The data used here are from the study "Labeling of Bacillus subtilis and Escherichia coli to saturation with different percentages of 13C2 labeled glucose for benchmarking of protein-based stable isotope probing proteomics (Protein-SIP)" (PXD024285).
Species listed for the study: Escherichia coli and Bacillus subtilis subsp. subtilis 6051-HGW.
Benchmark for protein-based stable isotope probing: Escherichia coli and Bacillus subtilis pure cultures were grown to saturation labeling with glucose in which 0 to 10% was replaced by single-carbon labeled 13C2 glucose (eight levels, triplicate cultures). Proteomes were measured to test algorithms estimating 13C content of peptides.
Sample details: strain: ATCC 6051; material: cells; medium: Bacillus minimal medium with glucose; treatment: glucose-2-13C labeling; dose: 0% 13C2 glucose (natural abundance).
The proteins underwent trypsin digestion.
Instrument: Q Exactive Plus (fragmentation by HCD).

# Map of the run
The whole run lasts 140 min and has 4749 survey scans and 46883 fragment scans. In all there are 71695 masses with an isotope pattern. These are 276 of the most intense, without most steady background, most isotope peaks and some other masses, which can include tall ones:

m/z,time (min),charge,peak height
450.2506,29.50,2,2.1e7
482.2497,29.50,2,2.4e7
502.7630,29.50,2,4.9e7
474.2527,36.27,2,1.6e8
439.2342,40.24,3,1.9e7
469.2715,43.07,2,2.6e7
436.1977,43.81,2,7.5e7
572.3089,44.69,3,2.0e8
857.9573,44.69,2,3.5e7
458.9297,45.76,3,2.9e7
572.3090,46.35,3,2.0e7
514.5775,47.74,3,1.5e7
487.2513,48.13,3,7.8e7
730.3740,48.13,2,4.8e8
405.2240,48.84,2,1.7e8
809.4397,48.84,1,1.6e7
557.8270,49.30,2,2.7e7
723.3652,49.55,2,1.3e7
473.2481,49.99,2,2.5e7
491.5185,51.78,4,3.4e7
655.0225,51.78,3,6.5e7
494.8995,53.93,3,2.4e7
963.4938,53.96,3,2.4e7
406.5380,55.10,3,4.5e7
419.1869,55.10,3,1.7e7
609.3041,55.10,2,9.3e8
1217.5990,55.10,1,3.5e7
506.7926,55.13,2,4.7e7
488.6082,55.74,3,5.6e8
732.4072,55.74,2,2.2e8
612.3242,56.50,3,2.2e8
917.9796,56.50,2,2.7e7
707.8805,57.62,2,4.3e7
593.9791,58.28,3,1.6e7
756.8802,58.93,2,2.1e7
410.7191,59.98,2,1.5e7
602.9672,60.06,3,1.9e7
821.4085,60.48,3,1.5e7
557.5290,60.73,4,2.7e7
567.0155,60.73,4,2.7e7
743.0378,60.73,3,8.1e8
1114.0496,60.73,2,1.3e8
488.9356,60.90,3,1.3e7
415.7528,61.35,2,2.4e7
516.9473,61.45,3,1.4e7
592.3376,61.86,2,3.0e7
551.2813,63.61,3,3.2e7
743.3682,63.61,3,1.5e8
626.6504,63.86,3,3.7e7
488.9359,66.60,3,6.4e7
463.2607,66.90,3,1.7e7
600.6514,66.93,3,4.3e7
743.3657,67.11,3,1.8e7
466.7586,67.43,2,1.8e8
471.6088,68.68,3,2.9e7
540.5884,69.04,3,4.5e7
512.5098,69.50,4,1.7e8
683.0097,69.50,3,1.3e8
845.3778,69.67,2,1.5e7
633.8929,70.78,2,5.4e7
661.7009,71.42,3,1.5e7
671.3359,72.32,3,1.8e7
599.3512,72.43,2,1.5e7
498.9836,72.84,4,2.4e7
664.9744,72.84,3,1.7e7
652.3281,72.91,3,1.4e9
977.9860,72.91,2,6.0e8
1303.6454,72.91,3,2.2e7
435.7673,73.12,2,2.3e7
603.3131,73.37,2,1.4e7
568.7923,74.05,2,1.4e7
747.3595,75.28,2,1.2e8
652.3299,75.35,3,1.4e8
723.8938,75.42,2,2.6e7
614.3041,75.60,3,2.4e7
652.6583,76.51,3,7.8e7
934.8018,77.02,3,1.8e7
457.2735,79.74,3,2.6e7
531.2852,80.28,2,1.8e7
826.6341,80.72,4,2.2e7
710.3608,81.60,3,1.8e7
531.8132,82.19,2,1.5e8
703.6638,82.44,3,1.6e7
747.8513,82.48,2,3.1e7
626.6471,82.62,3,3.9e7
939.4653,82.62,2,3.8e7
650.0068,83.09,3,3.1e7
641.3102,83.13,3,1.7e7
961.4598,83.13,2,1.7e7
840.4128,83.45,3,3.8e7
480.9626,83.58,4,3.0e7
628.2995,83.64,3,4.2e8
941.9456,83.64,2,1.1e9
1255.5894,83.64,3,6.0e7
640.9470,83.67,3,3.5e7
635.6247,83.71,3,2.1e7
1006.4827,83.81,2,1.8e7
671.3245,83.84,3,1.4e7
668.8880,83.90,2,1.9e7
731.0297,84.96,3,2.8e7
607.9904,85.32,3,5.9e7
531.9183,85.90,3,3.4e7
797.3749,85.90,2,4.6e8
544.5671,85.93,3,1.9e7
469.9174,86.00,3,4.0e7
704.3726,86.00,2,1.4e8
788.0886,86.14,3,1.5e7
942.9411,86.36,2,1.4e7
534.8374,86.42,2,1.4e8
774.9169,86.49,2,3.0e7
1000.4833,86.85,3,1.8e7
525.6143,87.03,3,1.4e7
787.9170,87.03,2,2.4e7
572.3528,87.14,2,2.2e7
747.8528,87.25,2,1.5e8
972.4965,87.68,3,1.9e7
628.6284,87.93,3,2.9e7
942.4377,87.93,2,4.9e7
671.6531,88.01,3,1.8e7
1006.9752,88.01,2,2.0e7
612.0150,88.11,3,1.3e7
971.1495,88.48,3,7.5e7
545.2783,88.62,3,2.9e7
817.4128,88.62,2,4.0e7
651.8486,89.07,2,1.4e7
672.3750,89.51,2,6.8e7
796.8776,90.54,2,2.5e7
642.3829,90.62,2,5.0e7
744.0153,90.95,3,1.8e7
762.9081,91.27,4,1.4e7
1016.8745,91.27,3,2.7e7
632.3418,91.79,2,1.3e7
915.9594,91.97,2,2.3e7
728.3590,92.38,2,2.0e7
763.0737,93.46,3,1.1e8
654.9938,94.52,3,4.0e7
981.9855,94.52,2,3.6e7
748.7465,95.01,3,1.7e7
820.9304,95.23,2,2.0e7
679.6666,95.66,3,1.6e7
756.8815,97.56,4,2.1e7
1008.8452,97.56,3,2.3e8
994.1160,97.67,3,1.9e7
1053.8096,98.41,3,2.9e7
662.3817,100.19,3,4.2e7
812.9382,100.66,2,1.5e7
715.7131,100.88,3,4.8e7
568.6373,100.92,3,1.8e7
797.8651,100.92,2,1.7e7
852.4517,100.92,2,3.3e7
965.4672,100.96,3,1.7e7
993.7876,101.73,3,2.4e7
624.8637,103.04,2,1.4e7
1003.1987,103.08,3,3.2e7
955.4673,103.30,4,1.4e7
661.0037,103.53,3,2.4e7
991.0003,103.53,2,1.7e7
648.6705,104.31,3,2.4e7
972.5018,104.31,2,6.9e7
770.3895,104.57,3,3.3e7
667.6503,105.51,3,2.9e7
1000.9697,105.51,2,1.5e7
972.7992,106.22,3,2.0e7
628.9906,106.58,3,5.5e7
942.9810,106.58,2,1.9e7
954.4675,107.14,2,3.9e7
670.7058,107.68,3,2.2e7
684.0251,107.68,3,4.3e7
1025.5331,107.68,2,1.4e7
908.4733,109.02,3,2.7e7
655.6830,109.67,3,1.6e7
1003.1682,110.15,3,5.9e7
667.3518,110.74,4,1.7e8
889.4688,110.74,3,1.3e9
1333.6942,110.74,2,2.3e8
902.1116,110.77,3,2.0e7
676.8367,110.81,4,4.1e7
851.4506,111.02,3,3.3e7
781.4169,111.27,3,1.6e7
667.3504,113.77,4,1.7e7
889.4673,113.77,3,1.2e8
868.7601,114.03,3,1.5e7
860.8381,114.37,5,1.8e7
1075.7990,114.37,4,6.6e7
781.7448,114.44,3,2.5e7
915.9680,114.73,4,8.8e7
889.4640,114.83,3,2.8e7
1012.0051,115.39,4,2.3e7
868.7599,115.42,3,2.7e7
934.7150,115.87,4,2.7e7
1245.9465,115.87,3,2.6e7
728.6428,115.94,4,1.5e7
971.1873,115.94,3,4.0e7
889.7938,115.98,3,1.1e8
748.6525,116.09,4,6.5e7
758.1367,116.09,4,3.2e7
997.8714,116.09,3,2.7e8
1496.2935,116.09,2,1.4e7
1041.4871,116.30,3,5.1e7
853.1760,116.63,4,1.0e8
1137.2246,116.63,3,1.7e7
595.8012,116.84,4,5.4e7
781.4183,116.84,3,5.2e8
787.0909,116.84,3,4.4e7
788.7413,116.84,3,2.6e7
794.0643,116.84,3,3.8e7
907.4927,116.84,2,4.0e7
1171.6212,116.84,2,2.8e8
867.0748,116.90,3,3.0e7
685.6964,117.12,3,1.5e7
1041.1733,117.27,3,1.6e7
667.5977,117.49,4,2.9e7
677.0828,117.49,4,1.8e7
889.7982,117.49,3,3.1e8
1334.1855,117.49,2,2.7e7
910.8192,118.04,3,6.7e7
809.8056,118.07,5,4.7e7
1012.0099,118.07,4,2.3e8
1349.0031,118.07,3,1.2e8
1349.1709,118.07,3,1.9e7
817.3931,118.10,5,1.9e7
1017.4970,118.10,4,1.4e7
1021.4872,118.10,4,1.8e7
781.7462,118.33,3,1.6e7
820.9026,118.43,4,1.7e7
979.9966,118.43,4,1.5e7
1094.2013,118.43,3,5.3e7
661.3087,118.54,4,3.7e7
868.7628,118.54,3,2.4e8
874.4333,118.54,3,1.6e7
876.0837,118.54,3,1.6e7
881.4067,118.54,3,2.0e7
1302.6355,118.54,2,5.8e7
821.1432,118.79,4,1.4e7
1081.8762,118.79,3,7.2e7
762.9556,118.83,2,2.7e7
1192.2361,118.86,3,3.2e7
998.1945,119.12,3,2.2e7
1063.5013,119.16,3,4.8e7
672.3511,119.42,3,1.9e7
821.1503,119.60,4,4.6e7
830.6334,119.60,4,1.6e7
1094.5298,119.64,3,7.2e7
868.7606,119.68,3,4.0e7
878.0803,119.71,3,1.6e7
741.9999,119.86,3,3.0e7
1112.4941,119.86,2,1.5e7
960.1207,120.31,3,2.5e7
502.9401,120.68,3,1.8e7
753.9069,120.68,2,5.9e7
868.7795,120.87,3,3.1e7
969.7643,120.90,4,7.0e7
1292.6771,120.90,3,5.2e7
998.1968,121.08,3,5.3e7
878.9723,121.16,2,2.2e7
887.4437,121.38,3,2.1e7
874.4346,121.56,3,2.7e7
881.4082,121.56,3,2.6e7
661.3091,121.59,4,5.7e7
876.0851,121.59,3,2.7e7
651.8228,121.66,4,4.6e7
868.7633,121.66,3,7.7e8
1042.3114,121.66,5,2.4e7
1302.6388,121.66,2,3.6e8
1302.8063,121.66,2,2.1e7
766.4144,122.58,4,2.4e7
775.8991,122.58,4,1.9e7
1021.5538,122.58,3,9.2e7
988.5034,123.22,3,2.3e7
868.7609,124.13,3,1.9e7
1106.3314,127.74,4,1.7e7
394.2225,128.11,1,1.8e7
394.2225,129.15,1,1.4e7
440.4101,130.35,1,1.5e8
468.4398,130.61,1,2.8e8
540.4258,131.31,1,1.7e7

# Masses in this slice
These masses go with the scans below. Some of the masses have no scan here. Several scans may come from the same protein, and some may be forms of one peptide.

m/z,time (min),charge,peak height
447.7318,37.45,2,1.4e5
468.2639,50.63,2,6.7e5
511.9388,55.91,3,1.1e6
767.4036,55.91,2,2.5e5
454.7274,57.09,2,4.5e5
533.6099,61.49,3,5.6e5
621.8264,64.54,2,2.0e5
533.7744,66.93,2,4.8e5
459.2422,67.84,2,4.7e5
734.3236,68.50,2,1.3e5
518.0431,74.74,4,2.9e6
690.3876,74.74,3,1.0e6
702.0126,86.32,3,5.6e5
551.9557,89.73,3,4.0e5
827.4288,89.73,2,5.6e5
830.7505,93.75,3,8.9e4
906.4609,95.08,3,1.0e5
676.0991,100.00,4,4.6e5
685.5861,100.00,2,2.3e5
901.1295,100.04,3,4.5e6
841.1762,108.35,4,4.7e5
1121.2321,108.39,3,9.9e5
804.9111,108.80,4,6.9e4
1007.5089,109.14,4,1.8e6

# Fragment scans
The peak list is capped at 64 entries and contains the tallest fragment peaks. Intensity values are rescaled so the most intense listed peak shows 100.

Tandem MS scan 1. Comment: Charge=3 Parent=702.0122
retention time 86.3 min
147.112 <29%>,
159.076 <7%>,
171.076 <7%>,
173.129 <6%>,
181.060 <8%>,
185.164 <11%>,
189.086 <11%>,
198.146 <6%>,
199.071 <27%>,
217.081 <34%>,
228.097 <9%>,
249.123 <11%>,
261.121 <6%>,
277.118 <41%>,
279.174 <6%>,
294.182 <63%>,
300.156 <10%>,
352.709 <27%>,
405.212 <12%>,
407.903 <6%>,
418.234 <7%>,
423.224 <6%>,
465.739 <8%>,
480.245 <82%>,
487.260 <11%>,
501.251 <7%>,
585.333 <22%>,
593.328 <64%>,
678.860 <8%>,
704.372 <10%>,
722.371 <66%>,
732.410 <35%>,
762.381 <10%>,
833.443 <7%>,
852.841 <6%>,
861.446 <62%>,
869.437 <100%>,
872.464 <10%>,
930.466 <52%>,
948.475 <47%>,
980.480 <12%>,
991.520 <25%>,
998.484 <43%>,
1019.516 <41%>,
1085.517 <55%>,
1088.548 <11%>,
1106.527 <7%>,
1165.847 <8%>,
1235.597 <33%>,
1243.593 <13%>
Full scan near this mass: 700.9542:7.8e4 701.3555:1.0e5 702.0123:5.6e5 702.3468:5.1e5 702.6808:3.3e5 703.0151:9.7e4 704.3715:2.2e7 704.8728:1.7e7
Proposed sequence: VIRDTFESASEFELGEFK - secure
Interpreted peaks:
y1	147.112
internal SA	159.076
a2	185.164
internal DT-CO	189.086
internal DT-H2O	199.071
internal DT	217.081
internal TF	249.123
internal FE	277.118
y2	294.182
internal ELG	300.156
y3-H2O	405.212
y3	423.224
b8-H2O++	465.739
y4	480.245
b9-H2O++	501.251
b5	585.333
y5	593.328
y6-H2O	704.372
y6	722.371
b6	732.410
b7	861.446
y7	869.437
b8-H2O	930.466
b8	948.475
y8-H2O	980.480
a9	991.520
y8	998.484
b9	1019.516
y9	1085.517
b10-H2O	1088.548
b11	1235.597
y11	1243.593

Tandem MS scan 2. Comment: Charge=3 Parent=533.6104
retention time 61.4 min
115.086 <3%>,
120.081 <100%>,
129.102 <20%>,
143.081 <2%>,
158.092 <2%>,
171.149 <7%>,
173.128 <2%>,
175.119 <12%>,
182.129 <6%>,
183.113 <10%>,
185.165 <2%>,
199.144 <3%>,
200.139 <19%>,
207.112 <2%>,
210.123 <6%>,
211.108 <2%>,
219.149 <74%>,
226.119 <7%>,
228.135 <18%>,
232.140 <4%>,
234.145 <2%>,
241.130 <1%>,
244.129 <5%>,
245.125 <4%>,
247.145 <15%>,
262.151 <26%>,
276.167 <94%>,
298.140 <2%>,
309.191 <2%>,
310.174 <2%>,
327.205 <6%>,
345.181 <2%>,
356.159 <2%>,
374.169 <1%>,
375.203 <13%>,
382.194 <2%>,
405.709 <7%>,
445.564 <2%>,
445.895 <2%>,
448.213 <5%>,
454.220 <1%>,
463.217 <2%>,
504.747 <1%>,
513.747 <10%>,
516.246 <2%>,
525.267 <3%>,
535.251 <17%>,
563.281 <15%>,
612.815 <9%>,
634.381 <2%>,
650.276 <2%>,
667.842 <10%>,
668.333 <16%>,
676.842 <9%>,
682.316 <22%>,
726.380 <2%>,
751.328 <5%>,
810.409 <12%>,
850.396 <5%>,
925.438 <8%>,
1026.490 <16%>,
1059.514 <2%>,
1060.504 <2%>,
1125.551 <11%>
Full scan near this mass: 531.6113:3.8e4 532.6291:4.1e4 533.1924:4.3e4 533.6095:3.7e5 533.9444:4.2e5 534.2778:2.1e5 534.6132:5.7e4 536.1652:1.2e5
Proposed sequence: FVQVVTDKFSGDTR - secure
Interpreted peaks:
imm F	120.081
y1-NH3	158.092
internal VV-CO	171.149
y1	175.119
internal VV	199.144
internal VQ-CO	200.139
a2	219.149
internal VQ	228.135
internal DK	244.129
b2	247.145
y2	276.167
internal VQV	327.205
y3-NH3	374.169
b3	375.203
y7++	405.709
y4	448.213
y8-H2O++	454.220
y9-H2O++	504.747
y9++	513.747
y5	535.251
y10++	563.281
y11++	612.815
y12-H2O++	667.842
y12-NH3++	668.333
y12++	676.842
y6	682.316
y13++	726.380
y7	810.409
y8	925.438
y9	1026.490
y10	1125.551

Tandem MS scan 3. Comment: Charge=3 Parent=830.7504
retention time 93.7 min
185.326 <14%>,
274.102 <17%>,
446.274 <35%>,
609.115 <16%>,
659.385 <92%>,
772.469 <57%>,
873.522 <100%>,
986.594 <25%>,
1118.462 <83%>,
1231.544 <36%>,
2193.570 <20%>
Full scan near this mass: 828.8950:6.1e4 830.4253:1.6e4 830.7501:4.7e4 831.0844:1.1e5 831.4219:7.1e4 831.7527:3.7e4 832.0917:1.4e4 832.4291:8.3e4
Proposed sequence: KLDIDC[+57.0215]EDEISGELTLNVGTLR - probable
Interpreted peaks:
internal SGE	274.102
y4	446.274
y6	659.385
y7	772.469
y8	873.522
y9	986.594
b9	1118.462
b10	1231.544

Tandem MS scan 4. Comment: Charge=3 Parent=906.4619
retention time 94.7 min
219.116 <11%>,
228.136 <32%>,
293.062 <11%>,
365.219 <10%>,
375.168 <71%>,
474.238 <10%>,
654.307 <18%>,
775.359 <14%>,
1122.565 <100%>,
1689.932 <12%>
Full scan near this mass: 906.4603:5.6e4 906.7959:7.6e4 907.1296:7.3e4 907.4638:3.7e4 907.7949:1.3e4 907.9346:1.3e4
Proposed sequence: LNM[+15.9949]VPDAAEAVIEGPKNEEILSSFK - uncertain
Interpreted peaks:
b2	228.136
b3	375.168
b4	474.238
y21++	1122.565
y15	1689.932

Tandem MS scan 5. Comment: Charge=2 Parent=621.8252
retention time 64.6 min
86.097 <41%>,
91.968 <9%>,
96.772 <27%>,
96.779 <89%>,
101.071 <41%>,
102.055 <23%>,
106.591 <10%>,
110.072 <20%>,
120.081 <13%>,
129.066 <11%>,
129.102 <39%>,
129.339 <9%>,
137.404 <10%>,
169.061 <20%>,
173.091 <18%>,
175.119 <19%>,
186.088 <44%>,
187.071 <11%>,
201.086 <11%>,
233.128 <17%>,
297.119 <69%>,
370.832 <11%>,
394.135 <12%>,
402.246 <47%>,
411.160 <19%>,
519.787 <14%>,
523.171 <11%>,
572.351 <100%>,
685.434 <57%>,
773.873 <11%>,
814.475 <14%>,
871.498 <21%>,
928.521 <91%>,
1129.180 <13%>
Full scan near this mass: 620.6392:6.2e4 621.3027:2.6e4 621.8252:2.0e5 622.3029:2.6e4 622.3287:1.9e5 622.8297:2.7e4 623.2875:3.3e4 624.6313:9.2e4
Proposed sequence: EGQGGELGINIR - secure
Interpreted peaks:
imm L/I	86.097
imm Q	101.071
a1	102.055
b2-H2O	169.061
y1	175.119
internal GQ	186.088
b2	187.071
b3-H2O	297.119
y3	402.246
b5-H2O	411.160
y10-H2O++	519.787
y5	572.351
y6	685.434
y7	814.475
y8	871.498
y9	928.521

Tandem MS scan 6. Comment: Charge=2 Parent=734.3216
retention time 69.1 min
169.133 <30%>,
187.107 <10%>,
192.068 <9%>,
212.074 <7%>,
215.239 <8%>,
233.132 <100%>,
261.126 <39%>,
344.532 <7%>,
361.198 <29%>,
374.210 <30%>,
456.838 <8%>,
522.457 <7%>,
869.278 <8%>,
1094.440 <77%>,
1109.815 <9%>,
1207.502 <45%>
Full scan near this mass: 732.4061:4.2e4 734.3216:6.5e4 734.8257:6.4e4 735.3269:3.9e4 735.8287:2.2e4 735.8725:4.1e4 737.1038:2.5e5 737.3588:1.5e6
Proposed sequence: M[+15.9949]IIGTDEESDWR - probable
Interpreted peaks:
a2	233.132
b2	261.126
y2	361.198
b3	374.210
y9	1094.440

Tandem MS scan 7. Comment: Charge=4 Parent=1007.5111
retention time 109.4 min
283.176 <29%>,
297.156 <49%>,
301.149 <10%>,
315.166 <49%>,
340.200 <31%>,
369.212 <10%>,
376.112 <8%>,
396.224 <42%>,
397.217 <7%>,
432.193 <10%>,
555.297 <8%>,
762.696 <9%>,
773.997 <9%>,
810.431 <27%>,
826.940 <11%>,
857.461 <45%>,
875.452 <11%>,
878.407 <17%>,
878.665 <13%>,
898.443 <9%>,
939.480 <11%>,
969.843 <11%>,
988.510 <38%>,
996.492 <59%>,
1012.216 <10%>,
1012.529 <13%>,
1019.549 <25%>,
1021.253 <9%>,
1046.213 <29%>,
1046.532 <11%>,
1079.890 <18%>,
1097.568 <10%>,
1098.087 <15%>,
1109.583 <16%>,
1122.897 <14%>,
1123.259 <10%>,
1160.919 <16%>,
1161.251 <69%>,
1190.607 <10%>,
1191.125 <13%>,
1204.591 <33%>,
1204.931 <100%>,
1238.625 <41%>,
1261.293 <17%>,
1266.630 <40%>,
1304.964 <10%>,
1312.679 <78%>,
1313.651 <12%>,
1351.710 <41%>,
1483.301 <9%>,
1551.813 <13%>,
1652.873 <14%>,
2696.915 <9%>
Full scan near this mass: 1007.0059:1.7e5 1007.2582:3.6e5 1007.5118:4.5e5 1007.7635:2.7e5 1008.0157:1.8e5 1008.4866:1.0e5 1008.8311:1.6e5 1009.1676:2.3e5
Proposed sequence: INSVMDETTAGPGKPFGEGVNASLTSLLELGEKEGFTTK isolated at M+2 - probable
Interpreted peaks:
internal PGK	283.176
b3-H2O	297.156
internal NSV	301.149
b3	315.166
internal GPGK	340.200
b4-H2O	396.224
internal NSVM	432.193
y10++	555.297
y7	810.431
y15++	826.940
y25+++	875.452
y8	939.480
y29+++	988.510
y9	996.492
y30+++	1012.216
y19++	1019.549
y21++	1097.568
y10	1109.583
y34+++	1160.919
y34+++ iso1	1161.251
y23++	1190.607
y35+++	1204.591
y35+++ iso1	1204.931
y11	1238.625
y37+++	1266.630
y25++	1312.679
y12	1351.710
y14	1551.813
y15	1652.873

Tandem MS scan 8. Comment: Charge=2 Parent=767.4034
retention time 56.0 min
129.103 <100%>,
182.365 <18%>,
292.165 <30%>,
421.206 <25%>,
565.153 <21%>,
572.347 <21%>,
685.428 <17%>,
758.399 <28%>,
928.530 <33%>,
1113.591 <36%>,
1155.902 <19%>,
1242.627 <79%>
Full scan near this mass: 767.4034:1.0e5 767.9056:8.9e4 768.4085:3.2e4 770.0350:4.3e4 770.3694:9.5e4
Relative to scan 5, this peptide measures about 291.16 Da heavier. The peaks in common include that scan's y5, y6 and y9.
Proposed sequence: YKEGQGGELGINIR - probable
Interpreted peaks:
b2	292.165
b3	421.206
y5	572.347
y6	685.428
parent-H2O++	758.399
y9	928.530
y11	1113.591
y12	1242.627

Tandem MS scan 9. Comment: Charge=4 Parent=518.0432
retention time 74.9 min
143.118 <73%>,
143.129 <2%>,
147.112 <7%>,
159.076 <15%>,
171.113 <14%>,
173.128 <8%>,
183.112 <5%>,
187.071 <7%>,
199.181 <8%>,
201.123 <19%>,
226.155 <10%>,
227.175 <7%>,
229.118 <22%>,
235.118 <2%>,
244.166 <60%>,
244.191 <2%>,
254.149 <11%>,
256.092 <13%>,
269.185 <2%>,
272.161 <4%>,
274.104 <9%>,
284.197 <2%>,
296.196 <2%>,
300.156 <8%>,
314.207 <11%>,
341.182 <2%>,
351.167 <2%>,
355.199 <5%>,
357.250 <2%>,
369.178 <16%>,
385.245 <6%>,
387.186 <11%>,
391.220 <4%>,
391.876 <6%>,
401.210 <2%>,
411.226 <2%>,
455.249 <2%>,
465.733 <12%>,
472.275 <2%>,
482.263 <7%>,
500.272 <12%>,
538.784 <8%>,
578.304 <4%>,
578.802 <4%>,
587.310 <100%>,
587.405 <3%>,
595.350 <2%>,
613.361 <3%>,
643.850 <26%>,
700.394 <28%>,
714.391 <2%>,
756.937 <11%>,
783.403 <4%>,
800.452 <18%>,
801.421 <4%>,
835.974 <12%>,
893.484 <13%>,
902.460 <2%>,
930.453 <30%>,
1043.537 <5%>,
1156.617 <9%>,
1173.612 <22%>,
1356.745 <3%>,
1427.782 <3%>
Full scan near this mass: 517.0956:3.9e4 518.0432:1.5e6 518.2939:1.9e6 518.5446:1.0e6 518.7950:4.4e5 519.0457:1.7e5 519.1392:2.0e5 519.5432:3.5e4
Proposed sequence: GIIDASLLIPHRPNQAEPK - secure
Interpreted peaks:
a2	143.118
y1	147.112
internal AS	159.076
b2	171.113
internal SL-CO	173.128
internal SL-H2O	183.112
internal DA	187.071
internal II-CO	199.181
internal SL	201.123
y2-H2O	226.155
internal II	227.175
internal ID	229.118
internal PH	235.118
y2	244.166
internal ASL-H2O	254.149
internal DAS-H2O	256.092
internal ASL	272.161
internal DAS	274.104
b3	284.197
internal SLL-H2O	296.196
internal IDA	300.156
internal SLL	314.207
y3-H2O	355.199
internal ASLL	385.245
internal IDAS	387.186
internal PHR	391.220
y10+++	391.876
y9++	538.784
y10-H2O++	578.304
y10-NH3++	578.802
y10++	587.310
y11++	643.850
y12++	700.394
y13++	756.937
y7	783.403
y14++	800.452
y15++	835.974
y16++	893.484
y10	1173.612

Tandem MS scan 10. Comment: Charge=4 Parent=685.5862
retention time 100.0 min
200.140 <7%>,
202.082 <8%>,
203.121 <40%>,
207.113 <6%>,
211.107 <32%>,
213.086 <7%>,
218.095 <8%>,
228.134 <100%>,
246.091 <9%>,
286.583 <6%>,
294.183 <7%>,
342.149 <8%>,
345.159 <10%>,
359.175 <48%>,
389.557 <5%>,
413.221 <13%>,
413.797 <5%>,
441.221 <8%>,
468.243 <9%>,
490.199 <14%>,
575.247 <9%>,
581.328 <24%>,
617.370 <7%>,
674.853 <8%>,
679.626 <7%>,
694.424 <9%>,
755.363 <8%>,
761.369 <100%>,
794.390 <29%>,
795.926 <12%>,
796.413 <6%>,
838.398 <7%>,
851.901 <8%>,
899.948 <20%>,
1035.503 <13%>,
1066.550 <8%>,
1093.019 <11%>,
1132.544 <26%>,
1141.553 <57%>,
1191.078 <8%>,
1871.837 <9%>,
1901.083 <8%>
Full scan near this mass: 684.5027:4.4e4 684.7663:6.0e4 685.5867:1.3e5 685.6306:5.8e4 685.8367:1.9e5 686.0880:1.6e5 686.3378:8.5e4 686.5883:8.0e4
Proposed sequence: LNMVPDAAEAVIEGPKNEEILSSFK + a calcium ion in place of two protons (+37.947 Da) (site open) - probable
Interpreted peaks:
a2	200.140
b2-NH3	211.107
internal PD	213.086
internal NM-CO	218.095
b2	228.134
internal NM	246.091
y2	294.183
b3-NH3	342.149
internal NMV	345.159
b3	359.175
b4-NH3	441.221
y4	468.243
y5	581.328
y12++	674.853
y6	694.424
y21+++	761.369
y22+++	794.390
y14++	795.926
y19++	1035.503
y9	1066.550
y20++	1093.019
y21-H2O++	1132.544
y21++	1141.553
y22++	1191.078

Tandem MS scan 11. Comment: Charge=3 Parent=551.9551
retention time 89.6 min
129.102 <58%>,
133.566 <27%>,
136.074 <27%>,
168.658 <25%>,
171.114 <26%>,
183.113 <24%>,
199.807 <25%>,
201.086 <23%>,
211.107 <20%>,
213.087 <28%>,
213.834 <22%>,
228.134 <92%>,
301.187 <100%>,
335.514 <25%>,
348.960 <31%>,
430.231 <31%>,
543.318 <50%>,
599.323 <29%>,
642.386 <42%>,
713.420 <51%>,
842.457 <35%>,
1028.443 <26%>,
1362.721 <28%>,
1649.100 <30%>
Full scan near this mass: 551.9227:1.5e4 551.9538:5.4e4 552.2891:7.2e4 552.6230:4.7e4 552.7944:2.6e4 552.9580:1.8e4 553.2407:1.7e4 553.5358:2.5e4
Proposed sequence: LNMVPDAAEAVIEGPK - probable
Interpreted peaks:
y1-H2O	129.102
internal AV	171.114
internal AE	201.086
b2-NH3	211.107
internal PD	213.087
b2	228.134
y3	301.187
y4	430.231
y5	543.318
y6	642.386
y7	713.420
y8	842.457

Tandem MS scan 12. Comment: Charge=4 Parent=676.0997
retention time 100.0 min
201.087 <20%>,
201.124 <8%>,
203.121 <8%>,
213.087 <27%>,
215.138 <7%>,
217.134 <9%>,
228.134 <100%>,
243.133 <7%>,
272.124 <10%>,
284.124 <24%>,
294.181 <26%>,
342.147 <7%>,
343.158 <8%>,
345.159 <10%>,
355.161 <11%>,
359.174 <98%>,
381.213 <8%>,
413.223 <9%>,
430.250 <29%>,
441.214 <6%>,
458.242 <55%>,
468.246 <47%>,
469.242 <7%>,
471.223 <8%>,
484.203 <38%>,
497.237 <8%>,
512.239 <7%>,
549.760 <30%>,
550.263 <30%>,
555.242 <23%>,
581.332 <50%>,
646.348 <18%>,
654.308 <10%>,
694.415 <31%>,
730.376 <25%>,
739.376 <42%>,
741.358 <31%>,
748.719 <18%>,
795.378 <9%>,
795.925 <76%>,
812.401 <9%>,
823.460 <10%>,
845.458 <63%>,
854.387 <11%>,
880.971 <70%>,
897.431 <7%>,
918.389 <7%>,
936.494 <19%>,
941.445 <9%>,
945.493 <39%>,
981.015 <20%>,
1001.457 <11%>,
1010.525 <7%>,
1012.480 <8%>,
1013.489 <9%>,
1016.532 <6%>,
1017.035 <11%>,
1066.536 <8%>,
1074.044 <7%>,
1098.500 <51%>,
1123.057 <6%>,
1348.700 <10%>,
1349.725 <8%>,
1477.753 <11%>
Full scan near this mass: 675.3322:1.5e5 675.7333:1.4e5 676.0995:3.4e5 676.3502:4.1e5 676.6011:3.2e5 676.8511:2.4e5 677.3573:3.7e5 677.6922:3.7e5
Compared with scan 10, this peptide measures about 37.95 Da lighter. The peaks in common include that scan's b2, b3, y2, y4, y5, y6, y9 and y14++. Moved by the same mass, divided by the ion's charge: scan 10's y19++ to 1016.532, y20++ to 1074.044, y21+++ to 748.719.
Proposed sequence: LNMVPDAAEAVIEGPKNEEILSSFK - secure
Interpreted peaks:
internal AE	201.087
internal LS	201.124
internal PD	213.087
internal IE-CO	215.138
b2	228.134
internal IE	243.133
internal AAE	272.124
internal PDA	284.124
y2	294.181
b3-NH3	342.147
internal AAEA	343.158
internal NMV	345.159
internal PDAA	355.161
b3	359.174
y3	381.213
a4	430.250
b4-NH3	441.214
b4	458.242
y4	468.246
internal PKNE	469.242
internal PDAAE	484.203
internal PDAAEA	555.242
y5	581.332
y11++	646.348
y6	694.415
y13-H2O++	730.376
y13++	739.376
b7	741.358
y21+++	748.719
b8-NH3	795.378
y14++	795.925
b8	812.401
y7	823.460
y15++	845.458
y16++	880.971
y17-H2O++	936.494
b9	941.445
y17++	945.493
y18++	981.015
b10	1012.480
b10 iso1	1013.489
y19++	1016.532
y19++ iso1	1017.035
y9	1066.536
y20++	1074.044
y12	1348.700
y13	1477.753

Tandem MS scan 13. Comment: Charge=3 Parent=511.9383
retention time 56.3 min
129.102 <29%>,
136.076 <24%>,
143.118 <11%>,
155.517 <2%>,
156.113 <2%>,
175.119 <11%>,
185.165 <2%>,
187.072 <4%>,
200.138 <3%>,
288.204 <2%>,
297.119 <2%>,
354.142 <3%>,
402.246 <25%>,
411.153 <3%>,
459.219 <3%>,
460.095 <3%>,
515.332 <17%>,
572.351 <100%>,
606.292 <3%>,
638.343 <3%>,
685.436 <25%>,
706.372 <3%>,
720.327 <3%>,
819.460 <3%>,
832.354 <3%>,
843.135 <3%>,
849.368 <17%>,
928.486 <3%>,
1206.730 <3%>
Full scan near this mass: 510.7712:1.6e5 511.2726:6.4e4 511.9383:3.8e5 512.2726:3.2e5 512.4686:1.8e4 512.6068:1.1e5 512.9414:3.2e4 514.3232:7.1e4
Relative to scan 5, the neutral mass is about 291.16 Da heavier. The peaks in common include scan 5's y1, y3, y5 and y6.
Proposed sequence: YKEGQGGELGINIR - secure
Interpreted peaks:
imm Y	136.076
y1	175.119
internal EG	187.072
y2	288.204
y3	402.246
y4	515.332
y5	572.351
b5	606.292
y6	685.436
b7	720.327
b8-NH3	832.354
b8	849.368

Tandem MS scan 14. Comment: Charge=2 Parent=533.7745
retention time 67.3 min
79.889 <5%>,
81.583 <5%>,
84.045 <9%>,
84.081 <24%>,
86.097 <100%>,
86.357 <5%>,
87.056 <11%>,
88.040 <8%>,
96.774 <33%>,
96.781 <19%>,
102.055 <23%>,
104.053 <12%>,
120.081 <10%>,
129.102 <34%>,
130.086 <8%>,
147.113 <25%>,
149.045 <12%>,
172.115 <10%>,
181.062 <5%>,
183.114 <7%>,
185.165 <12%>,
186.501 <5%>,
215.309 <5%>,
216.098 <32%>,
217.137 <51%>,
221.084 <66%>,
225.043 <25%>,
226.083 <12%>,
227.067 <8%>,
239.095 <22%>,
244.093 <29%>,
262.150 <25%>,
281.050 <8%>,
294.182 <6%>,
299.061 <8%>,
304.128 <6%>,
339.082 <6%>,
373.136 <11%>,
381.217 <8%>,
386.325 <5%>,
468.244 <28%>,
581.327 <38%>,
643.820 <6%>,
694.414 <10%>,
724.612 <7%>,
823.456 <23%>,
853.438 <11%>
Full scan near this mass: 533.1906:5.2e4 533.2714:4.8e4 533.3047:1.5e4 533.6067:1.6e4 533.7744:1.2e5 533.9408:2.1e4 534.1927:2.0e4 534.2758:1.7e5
Against scan 12, this peptide measures about 1634.84 Da lighter. Shared peaks include scan 12's y2, y3, y4, y5, y6 and y7.
Proposed sequence: NEEILSSFK - secure
Interpreted peaks:
imm E-H2O	84.045
imm K-NH3	84.081
imm L/I	86.097
a1	87.056
imm E	102.055
imm F	120.081
y1-H2O	129.102
y1-NH3	130.086
y1	147.113
a2	216.098
b2-H2O	226.083
b2-NH3	227.067
b2	244.093
y2	294.182
b3	373.136
y3	381.217
y4	468.244
y5	581.327
y6	694.414
y7	823.456

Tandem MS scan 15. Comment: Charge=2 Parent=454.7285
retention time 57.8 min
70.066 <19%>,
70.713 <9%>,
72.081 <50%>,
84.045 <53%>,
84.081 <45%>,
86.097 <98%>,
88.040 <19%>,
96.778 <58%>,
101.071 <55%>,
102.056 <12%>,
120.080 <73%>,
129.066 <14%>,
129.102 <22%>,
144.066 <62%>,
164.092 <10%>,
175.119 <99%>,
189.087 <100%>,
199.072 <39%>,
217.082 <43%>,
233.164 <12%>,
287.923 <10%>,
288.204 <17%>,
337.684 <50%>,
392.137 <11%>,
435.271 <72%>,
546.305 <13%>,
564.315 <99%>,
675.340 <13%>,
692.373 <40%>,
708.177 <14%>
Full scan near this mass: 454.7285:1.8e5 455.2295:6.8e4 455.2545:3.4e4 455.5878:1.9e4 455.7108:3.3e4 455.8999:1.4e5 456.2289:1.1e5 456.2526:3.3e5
Proposed sequence: DTQEFLR - secure
Interpreted peaks:
imm E-H2O	84.045
imm L/I	86.097
a1	88.040
imm Q	101.071
imm E	102.056
imm F	120.080
y1	175.119
a2	189.087
b2-H2O	199.072
b2	217.082
y2	288.204
y5-H2O++	337.684
y3	435.271
y4-H2O	546.305
y4	564.315
y5-NH3	675.340
y5	692.373

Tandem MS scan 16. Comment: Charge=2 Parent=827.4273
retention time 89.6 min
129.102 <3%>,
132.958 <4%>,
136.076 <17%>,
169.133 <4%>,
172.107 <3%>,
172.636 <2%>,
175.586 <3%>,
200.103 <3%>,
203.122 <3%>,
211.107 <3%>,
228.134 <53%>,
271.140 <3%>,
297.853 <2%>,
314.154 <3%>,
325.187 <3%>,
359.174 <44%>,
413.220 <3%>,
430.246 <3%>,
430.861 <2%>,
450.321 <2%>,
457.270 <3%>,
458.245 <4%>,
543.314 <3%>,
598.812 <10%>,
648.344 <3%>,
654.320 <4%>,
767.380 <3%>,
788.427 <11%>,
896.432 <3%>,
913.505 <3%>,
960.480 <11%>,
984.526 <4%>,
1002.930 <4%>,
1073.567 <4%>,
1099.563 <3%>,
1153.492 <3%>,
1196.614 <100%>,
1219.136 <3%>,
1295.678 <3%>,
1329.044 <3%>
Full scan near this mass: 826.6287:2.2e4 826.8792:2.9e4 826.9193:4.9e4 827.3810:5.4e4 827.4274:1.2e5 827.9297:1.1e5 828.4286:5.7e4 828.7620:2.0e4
Relative to scan 12, the neutral mass is about 1047.53 Da lighter. Shared peaks include scan 12's b2, b3 and b4.
Proposed sequence: LNMVPDAAEAVIEGPK - probable
Interpreted peaks:
y1-H2O	129.102
b2-NH3	211.107
b2	228.134
b3	359.174
y8-NH3++	413.220
a4	430.246
b4	458.245
y5	543.314
y12++	598.812
y13++	648.344
y9	913.505
y10	984.526
y11	1099.563
y12	1196.614
y13	1295.678

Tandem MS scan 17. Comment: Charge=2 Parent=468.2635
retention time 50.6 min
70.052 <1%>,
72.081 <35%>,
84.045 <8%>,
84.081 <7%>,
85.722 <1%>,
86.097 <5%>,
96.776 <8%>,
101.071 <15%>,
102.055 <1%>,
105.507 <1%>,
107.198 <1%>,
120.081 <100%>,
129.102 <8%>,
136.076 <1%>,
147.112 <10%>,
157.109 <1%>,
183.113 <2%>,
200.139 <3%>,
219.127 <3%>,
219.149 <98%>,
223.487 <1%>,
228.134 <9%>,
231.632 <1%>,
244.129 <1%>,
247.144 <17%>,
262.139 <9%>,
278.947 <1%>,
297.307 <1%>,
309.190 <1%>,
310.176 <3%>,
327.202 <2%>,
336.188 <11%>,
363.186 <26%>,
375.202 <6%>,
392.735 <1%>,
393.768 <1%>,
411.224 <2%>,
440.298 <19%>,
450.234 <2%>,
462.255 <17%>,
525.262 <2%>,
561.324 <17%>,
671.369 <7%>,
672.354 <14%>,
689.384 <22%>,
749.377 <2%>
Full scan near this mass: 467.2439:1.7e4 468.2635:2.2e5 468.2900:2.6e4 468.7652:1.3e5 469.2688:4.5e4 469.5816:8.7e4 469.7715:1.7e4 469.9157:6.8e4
Against scan 2, the neutral mass is about 663.30 Da lighter. Recurring here: that scan's b2 and b3. Moved by the same mass, divided by the ion's charge: scan 2's y7 to 147.112 (y1 here), y8 to 262.139 (y2 here), y9 to 363.186 (y3 here), y10 to 462.255 (y4 here), y10++ to 231.632 (y4++ here).
Proposed sequence: FVQVVTDK - secure
Interpreted peaks:
imm V	72.081
imm Q-NH3	84.045
imm K-NH3	84.081
imm Q	101.071
imm F	120.081
y1-H2O	129.102
y1	147.112
internal VQ-CO	200.139
a2	219.149
internal VQ	228.134
y4++	231.632
y2-H2O	244.129
b2	247.144
y2	262.139
internal VQV	327.202
y6-H2O++	336.188
y3	363.186
b3	375.202
y4	462.255
y5	561.324
y6-H2O	671.369
y6-NH3	672.354
y6	689.384

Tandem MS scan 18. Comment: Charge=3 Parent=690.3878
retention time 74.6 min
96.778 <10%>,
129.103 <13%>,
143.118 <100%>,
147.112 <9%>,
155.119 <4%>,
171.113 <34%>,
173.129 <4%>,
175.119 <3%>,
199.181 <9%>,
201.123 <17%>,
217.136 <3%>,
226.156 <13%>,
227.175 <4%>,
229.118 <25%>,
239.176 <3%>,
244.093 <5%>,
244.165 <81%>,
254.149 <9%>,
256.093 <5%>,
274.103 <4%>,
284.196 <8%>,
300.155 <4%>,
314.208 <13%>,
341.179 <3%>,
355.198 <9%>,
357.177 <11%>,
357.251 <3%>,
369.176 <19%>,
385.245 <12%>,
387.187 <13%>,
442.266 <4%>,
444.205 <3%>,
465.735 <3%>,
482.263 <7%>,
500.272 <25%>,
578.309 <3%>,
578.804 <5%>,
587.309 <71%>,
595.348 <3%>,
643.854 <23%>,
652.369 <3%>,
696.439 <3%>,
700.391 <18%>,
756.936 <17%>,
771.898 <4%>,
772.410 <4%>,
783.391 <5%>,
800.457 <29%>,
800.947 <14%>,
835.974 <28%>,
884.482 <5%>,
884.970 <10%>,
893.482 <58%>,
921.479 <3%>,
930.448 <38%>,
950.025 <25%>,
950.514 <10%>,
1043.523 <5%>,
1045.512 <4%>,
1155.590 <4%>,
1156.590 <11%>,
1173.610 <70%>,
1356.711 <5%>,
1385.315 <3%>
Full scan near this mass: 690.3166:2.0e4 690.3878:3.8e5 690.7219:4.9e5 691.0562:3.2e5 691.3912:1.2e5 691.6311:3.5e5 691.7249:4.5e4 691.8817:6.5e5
Same neutral mass as scan 9, in a different charge state and at about the same time. Shared peaks include scan 9's y10, y10++, y11++, y12++, y13++, y14++, y15++ and y16++.
Proposed sequence: GIIDASLLIPHRPNQAEPK - secure
Interpreted peaks:
y1-H2O	129.103
a2	143.118
y1	147.112
b2	171.113
internal SL-CO	173.129
internal II-CO	199.181
internal SL	201.123
y2-H2O	226.156
internal II	227.175
internal ID	229.118
y2	244.165
internal DAS-H2O	256.093
internal DAS	274.103
b3	284.196
internal IDA	300.155
internal SLL	314.208
y3-H2O	355.198
internal ASLL	385.245
internal IDAS	387.187
y10-H2O++	578.309
y10++	587.309
y11++	643.854
b7-H2O	652.369
y12++	700.391
y13++	756.936
y7	783.391
y14++	800.457
y15++	835.974
y16-H2O++	884.482
y16-NH3++	884.970
y16++	893.482
y17++	950.025
y10-H2O	1155.590
y10-NH3	1156.590
y10	1173.610

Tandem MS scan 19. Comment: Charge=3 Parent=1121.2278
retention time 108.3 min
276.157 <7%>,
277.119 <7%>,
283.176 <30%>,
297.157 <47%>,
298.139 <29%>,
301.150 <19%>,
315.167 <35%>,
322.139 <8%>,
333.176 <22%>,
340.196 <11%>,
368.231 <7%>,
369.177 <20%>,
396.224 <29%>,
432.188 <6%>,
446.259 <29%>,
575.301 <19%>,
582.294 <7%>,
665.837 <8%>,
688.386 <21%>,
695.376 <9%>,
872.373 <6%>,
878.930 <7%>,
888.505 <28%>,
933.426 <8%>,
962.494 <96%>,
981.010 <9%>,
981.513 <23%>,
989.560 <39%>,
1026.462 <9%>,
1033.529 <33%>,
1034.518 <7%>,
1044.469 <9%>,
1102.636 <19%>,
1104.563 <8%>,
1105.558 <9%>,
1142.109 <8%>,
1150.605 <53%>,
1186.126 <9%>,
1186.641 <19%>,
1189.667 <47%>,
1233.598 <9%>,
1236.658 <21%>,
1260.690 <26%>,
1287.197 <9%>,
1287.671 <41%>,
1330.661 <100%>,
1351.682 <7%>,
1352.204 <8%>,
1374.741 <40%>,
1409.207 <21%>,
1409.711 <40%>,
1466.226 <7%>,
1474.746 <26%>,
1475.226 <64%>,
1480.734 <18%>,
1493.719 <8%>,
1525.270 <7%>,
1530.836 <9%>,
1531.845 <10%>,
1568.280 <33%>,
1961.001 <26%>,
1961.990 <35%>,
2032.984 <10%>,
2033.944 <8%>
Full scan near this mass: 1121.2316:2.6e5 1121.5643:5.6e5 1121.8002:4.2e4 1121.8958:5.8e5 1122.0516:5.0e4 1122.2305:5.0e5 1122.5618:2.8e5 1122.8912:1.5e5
Proposed sequence: INSVMDETTAGPGKPFGEGVNASLTSLLELGEK - secure
Interpreted peaks:
y2	276.157
internal PGK	283.176
b3-H2O	297.157
b3-NH3	298.139
internal NSV	301.150
b3	315.167
y3	333.176
internal GPGK	340.196
b4-H2O	396.224
internal NSVM	432.188
y4	446.259
y5	575.301
y6	688.386
b8-H2O	872.373
y8	888.505
y19++	981.010
y9	989.560
b10-H2O	1044.469
y10	1102.636
y23-NH3++	1142.109
y23++	1150.605
y24++	1186.126
y11	1189.667
y25++	1236.658
y12	1260.690
y26++	1287.197
y27++	1351.682
y13	1374.741
y28++	1409.207
y28++ iso1	1409.711
y29-NH3++	1466.226
y29++	1474.746
b15-H2O	1480.734
y15	1530.836
y15 iso1	1531.845
y19	1961.001
y19 iso1	1961.990
Apparently also in the isolation window: TGYFLLEDGNKIEFELYPEAAPGTVANFEK (3+), giving b3 322.139, b5 582.294, b6 695.376, y9 962.494, y10 1033.529, y11 1104.563, y13 1330.661, y14 1493.719, b17 2032.984

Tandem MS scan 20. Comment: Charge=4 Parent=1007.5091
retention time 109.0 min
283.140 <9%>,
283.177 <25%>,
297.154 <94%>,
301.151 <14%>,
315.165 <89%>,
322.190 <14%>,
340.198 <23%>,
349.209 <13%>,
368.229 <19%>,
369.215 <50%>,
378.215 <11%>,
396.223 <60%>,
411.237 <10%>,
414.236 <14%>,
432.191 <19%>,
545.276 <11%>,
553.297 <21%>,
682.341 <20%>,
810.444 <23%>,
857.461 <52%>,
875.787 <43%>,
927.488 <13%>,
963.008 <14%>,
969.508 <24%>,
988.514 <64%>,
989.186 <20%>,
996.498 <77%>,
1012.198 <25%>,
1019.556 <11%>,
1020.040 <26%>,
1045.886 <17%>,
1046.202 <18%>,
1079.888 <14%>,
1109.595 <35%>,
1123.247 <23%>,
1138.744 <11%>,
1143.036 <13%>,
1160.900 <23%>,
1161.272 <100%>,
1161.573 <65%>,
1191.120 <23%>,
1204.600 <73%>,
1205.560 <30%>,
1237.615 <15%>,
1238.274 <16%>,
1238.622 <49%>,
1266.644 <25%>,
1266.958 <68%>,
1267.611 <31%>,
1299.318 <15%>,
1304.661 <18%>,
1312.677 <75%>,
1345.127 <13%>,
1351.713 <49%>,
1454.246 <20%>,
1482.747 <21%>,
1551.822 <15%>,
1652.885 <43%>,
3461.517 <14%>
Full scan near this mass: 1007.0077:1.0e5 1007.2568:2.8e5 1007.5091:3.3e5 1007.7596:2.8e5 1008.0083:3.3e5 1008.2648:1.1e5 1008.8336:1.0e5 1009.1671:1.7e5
Proposed sequence: INSVMDETTAGPGKPFGEGVNASLTSLLELGEKEGFTTK isolated at M+2 - probable
Interpreted peaks:
internal AGPG	283.140
internal PGK	283.177
b3-H2O	297.154
internal NSV	301.151
b3	315.165
internal GPGK	340.198
y3	349.209
b4-H2O	396.223
b4	414.236
internal NSVM	432.191
b5	545.276
y5	553.297
y6	682.341
y7	810.444
y28+++	969.508
y29+++	988.514
y9	996.498
y30+++	1012.198
y19++	1019.556
y31+++	1045.886
y10	1109.595
y34+++	1160.900
y35+++	1204.600
b25++	1237.615
y11	1238.622
y37+++	1266.644
y38+++	1304.661
y25++	1312.677
y12	1351.713
y14	1551.822
y15	1652.885

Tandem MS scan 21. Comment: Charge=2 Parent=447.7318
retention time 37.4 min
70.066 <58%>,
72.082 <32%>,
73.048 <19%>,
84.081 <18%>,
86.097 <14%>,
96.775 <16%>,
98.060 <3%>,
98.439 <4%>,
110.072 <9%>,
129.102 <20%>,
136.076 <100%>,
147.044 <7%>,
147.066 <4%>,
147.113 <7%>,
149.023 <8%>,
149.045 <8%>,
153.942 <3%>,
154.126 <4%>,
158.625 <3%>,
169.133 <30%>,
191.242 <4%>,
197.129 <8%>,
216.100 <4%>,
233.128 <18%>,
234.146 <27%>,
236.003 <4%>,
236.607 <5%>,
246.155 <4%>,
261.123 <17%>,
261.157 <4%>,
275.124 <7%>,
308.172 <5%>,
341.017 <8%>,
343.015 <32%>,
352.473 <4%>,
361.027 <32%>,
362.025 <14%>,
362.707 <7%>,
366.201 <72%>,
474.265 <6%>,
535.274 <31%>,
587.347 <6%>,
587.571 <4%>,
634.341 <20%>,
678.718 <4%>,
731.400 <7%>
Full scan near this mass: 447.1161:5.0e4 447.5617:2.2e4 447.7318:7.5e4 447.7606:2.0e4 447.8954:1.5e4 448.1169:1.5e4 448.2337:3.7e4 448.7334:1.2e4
Proposed sequence: YPVTAESK - secure
Interpreted peaks:
imm P	70.066
imm V	72.082
imm K-NH3	84.081
y1-H2O	129.102
imm Y	136.076
y1	147.113
internal PV-CO	169.133
internal PV	197.129
a2	233.128
y2	234.146
b2	261.123
y7++	366.201
y5	535.274
y6	634.341
y7	731.400

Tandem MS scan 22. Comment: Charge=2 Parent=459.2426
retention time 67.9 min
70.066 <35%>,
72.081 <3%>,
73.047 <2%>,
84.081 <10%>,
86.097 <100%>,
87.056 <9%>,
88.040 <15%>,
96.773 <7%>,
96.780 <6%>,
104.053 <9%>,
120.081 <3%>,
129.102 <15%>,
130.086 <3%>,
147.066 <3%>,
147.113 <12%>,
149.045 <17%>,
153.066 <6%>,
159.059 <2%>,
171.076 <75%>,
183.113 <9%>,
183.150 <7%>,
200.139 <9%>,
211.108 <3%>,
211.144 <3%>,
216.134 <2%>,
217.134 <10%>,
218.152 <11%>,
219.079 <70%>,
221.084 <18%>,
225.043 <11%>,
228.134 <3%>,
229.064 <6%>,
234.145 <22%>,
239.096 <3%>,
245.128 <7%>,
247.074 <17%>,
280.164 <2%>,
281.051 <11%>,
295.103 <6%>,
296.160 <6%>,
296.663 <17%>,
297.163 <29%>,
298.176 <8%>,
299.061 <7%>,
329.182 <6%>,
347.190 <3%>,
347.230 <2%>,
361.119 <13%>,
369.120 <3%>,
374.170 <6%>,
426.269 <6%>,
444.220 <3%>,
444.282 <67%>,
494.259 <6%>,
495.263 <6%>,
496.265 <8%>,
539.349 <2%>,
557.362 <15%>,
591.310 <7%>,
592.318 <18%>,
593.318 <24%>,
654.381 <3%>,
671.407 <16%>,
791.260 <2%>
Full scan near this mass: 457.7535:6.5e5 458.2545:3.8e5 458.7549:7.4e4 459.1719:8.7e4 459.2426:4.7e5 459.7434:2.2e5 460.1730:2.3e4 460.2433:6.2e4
Proposed sequence: DMNLPLSK - secure
Interpreted peaks:
imm P	70.066
imm K-NH3	84.081
imm L/I	86.097
imm N	87.056
a1	88.040
imm M	104.053
y1-H2O	129.102
y1-NH3	130.086
y1	147.113
internal LP-CO	183.150
internal NL-CO	200.139
internal LP	211.144
y2-H2O	216.134
a2	219.079
internal NL	228.134
b2-H2O	229.064
y2	234.145
b2	247.074
internal PLS-H2O	280.164
internal PLS	298.176
y3	347.230
b3	361.119
y4-H2O	426.269
y4	444.282
y5	557.362
y6-NH3	654.381
y6	671.407

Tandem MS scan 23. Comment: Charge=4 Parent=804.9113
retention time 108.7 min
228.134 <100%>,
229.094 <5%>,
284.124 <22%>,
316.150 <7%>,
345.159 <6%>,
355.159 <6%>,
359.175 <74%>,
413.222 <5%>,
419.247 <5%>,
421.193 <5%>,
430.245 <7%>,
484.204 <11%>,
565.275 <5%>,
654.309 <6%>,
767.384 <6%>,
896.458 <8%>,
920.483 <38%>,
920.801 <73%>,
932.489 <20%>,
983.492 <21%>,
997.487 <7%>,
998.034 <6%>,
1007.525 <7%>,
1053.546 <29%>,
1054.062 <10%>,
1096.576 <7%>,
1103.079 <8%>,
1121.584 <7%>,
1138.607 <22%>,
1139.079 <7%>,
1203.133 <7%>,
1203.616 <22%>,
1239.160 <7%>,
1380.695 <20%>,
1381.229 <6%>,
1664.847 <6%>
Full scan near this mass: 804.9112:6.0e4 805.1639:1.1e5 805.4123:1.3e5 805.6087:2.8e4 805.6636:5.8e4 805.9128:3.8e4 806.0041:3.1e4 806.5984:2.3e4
Against scan 12, this peptide measures about 515.25 Da heavier. Shared peaks include that scan's b2 and b3. Moved by the same mass, divided by the ion's charge: that scan's y3 to 896.458 (y7 here), y4 to 983.492 (y8 here), y5 to 1096.576 (y9 here), y14++ to 1053.546 (y18++ here), y15++ to 1103.079 (y19++ here).
Proposed sequence: LNMVPDAAEAVIEGPKNEEILSSFKDMLR - probable
Interpreted peaks:
b2	228.134
internal PDA	284.124
internal NMV	345.159
internal PDAA	355.159
b3	359.175
y3	419.247
internal PDAAE	484.204
y7	896.458
y25+++	920.483
y16++	932.489
y8	983.492
y18++	1053.546
y9	1096.576
y19++	1103.079
y20++	1138.607
y21++	1203.133

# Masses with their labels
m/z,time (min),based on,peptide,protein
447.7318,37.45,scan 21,YPVTAESK,ytjP
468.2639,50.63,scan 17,FVQVVTDK,ytjP
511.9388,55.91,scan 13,YKEGQGGELGINIR,ytjP
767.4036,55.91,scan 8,YKEGQGGELGINIR,ytjP
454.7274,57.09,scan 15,DTQEFLR,ytjP
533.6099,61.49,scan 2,FVQVVTDKFSGDTR,ytjP
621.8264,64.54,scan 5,EGQGGELGINIR,ytjP
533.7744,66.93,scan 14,NEEILSSFK,ytjP
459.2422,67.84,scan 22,DMNLPLSK,ytjP
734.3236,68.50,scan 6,M[+15.9949]IIGTDEESDWR,ytjP
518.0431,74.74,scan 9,GIIDASLLIPHRPNQAEPK,ytjP
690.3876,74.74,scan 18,GIIDASLLIPHRPNQAEPK,ytjP
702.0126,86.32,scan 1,VIRDTFESASEFELGEFK,ytjP
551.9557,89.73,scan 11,LNMVPDAAEAVIEGPK,ytjP
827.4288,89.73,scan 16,LNMVPDAAEAVIEGPK,ytjP
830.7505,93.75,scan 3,KLDIDC[+57.0215]EDEISGELTLNVGTLR,ytjP
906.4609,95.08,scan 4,LNM[+15.9949]VPDAAEAVIEGPKNEEILSSFK (uncertain),"ytjP, if the peptide is right"
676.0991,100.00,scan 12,LNMVPDAAEAVIEGPKNEEILSSFK,ytjP
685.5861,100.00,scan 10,"LNMVPDAAEAVIEGPKNEEILSSFK plus a calcium ion in place of two protons (+37.947 Da), site not determined",ytjP
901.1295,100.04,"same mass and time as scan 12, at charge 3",LNMVPDAAEAVIEGPKNEEILSSFK,ytjP
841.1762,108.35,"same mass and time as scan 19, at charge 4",INSVMDETTAGPGKPFGEGVNASLTSLLELGEK,ytjP
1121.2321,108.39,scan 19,INSVMDETTAGPGKPFGEGVNASLTSLLELGEK,ytjP
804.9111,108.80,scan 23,LNMVPDAAEAVIEGPKNEEILSSFKDMLR,ytjP
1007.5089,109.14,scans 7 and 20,INSVMDETTAGPGKPFGEGVNASLTSLLELGEKEGFTTK isolated at M+2,ytjP

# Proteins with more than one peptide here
- Scans 1, 2, 3, 5, 6, 7, 8, 9, 10, 11, 12, 13, 14, 15, 16, 17, 18, 19, 20, 21, 22 and 23: 17 peptides of Putative dipeptidase YtjP (ytjP, O34944). These scans cover residues 17-62, 133-140, 144-155, 185-203, 215-243, 298-311 and 314-375 of its 463 residues. Scan 4 may belong here too.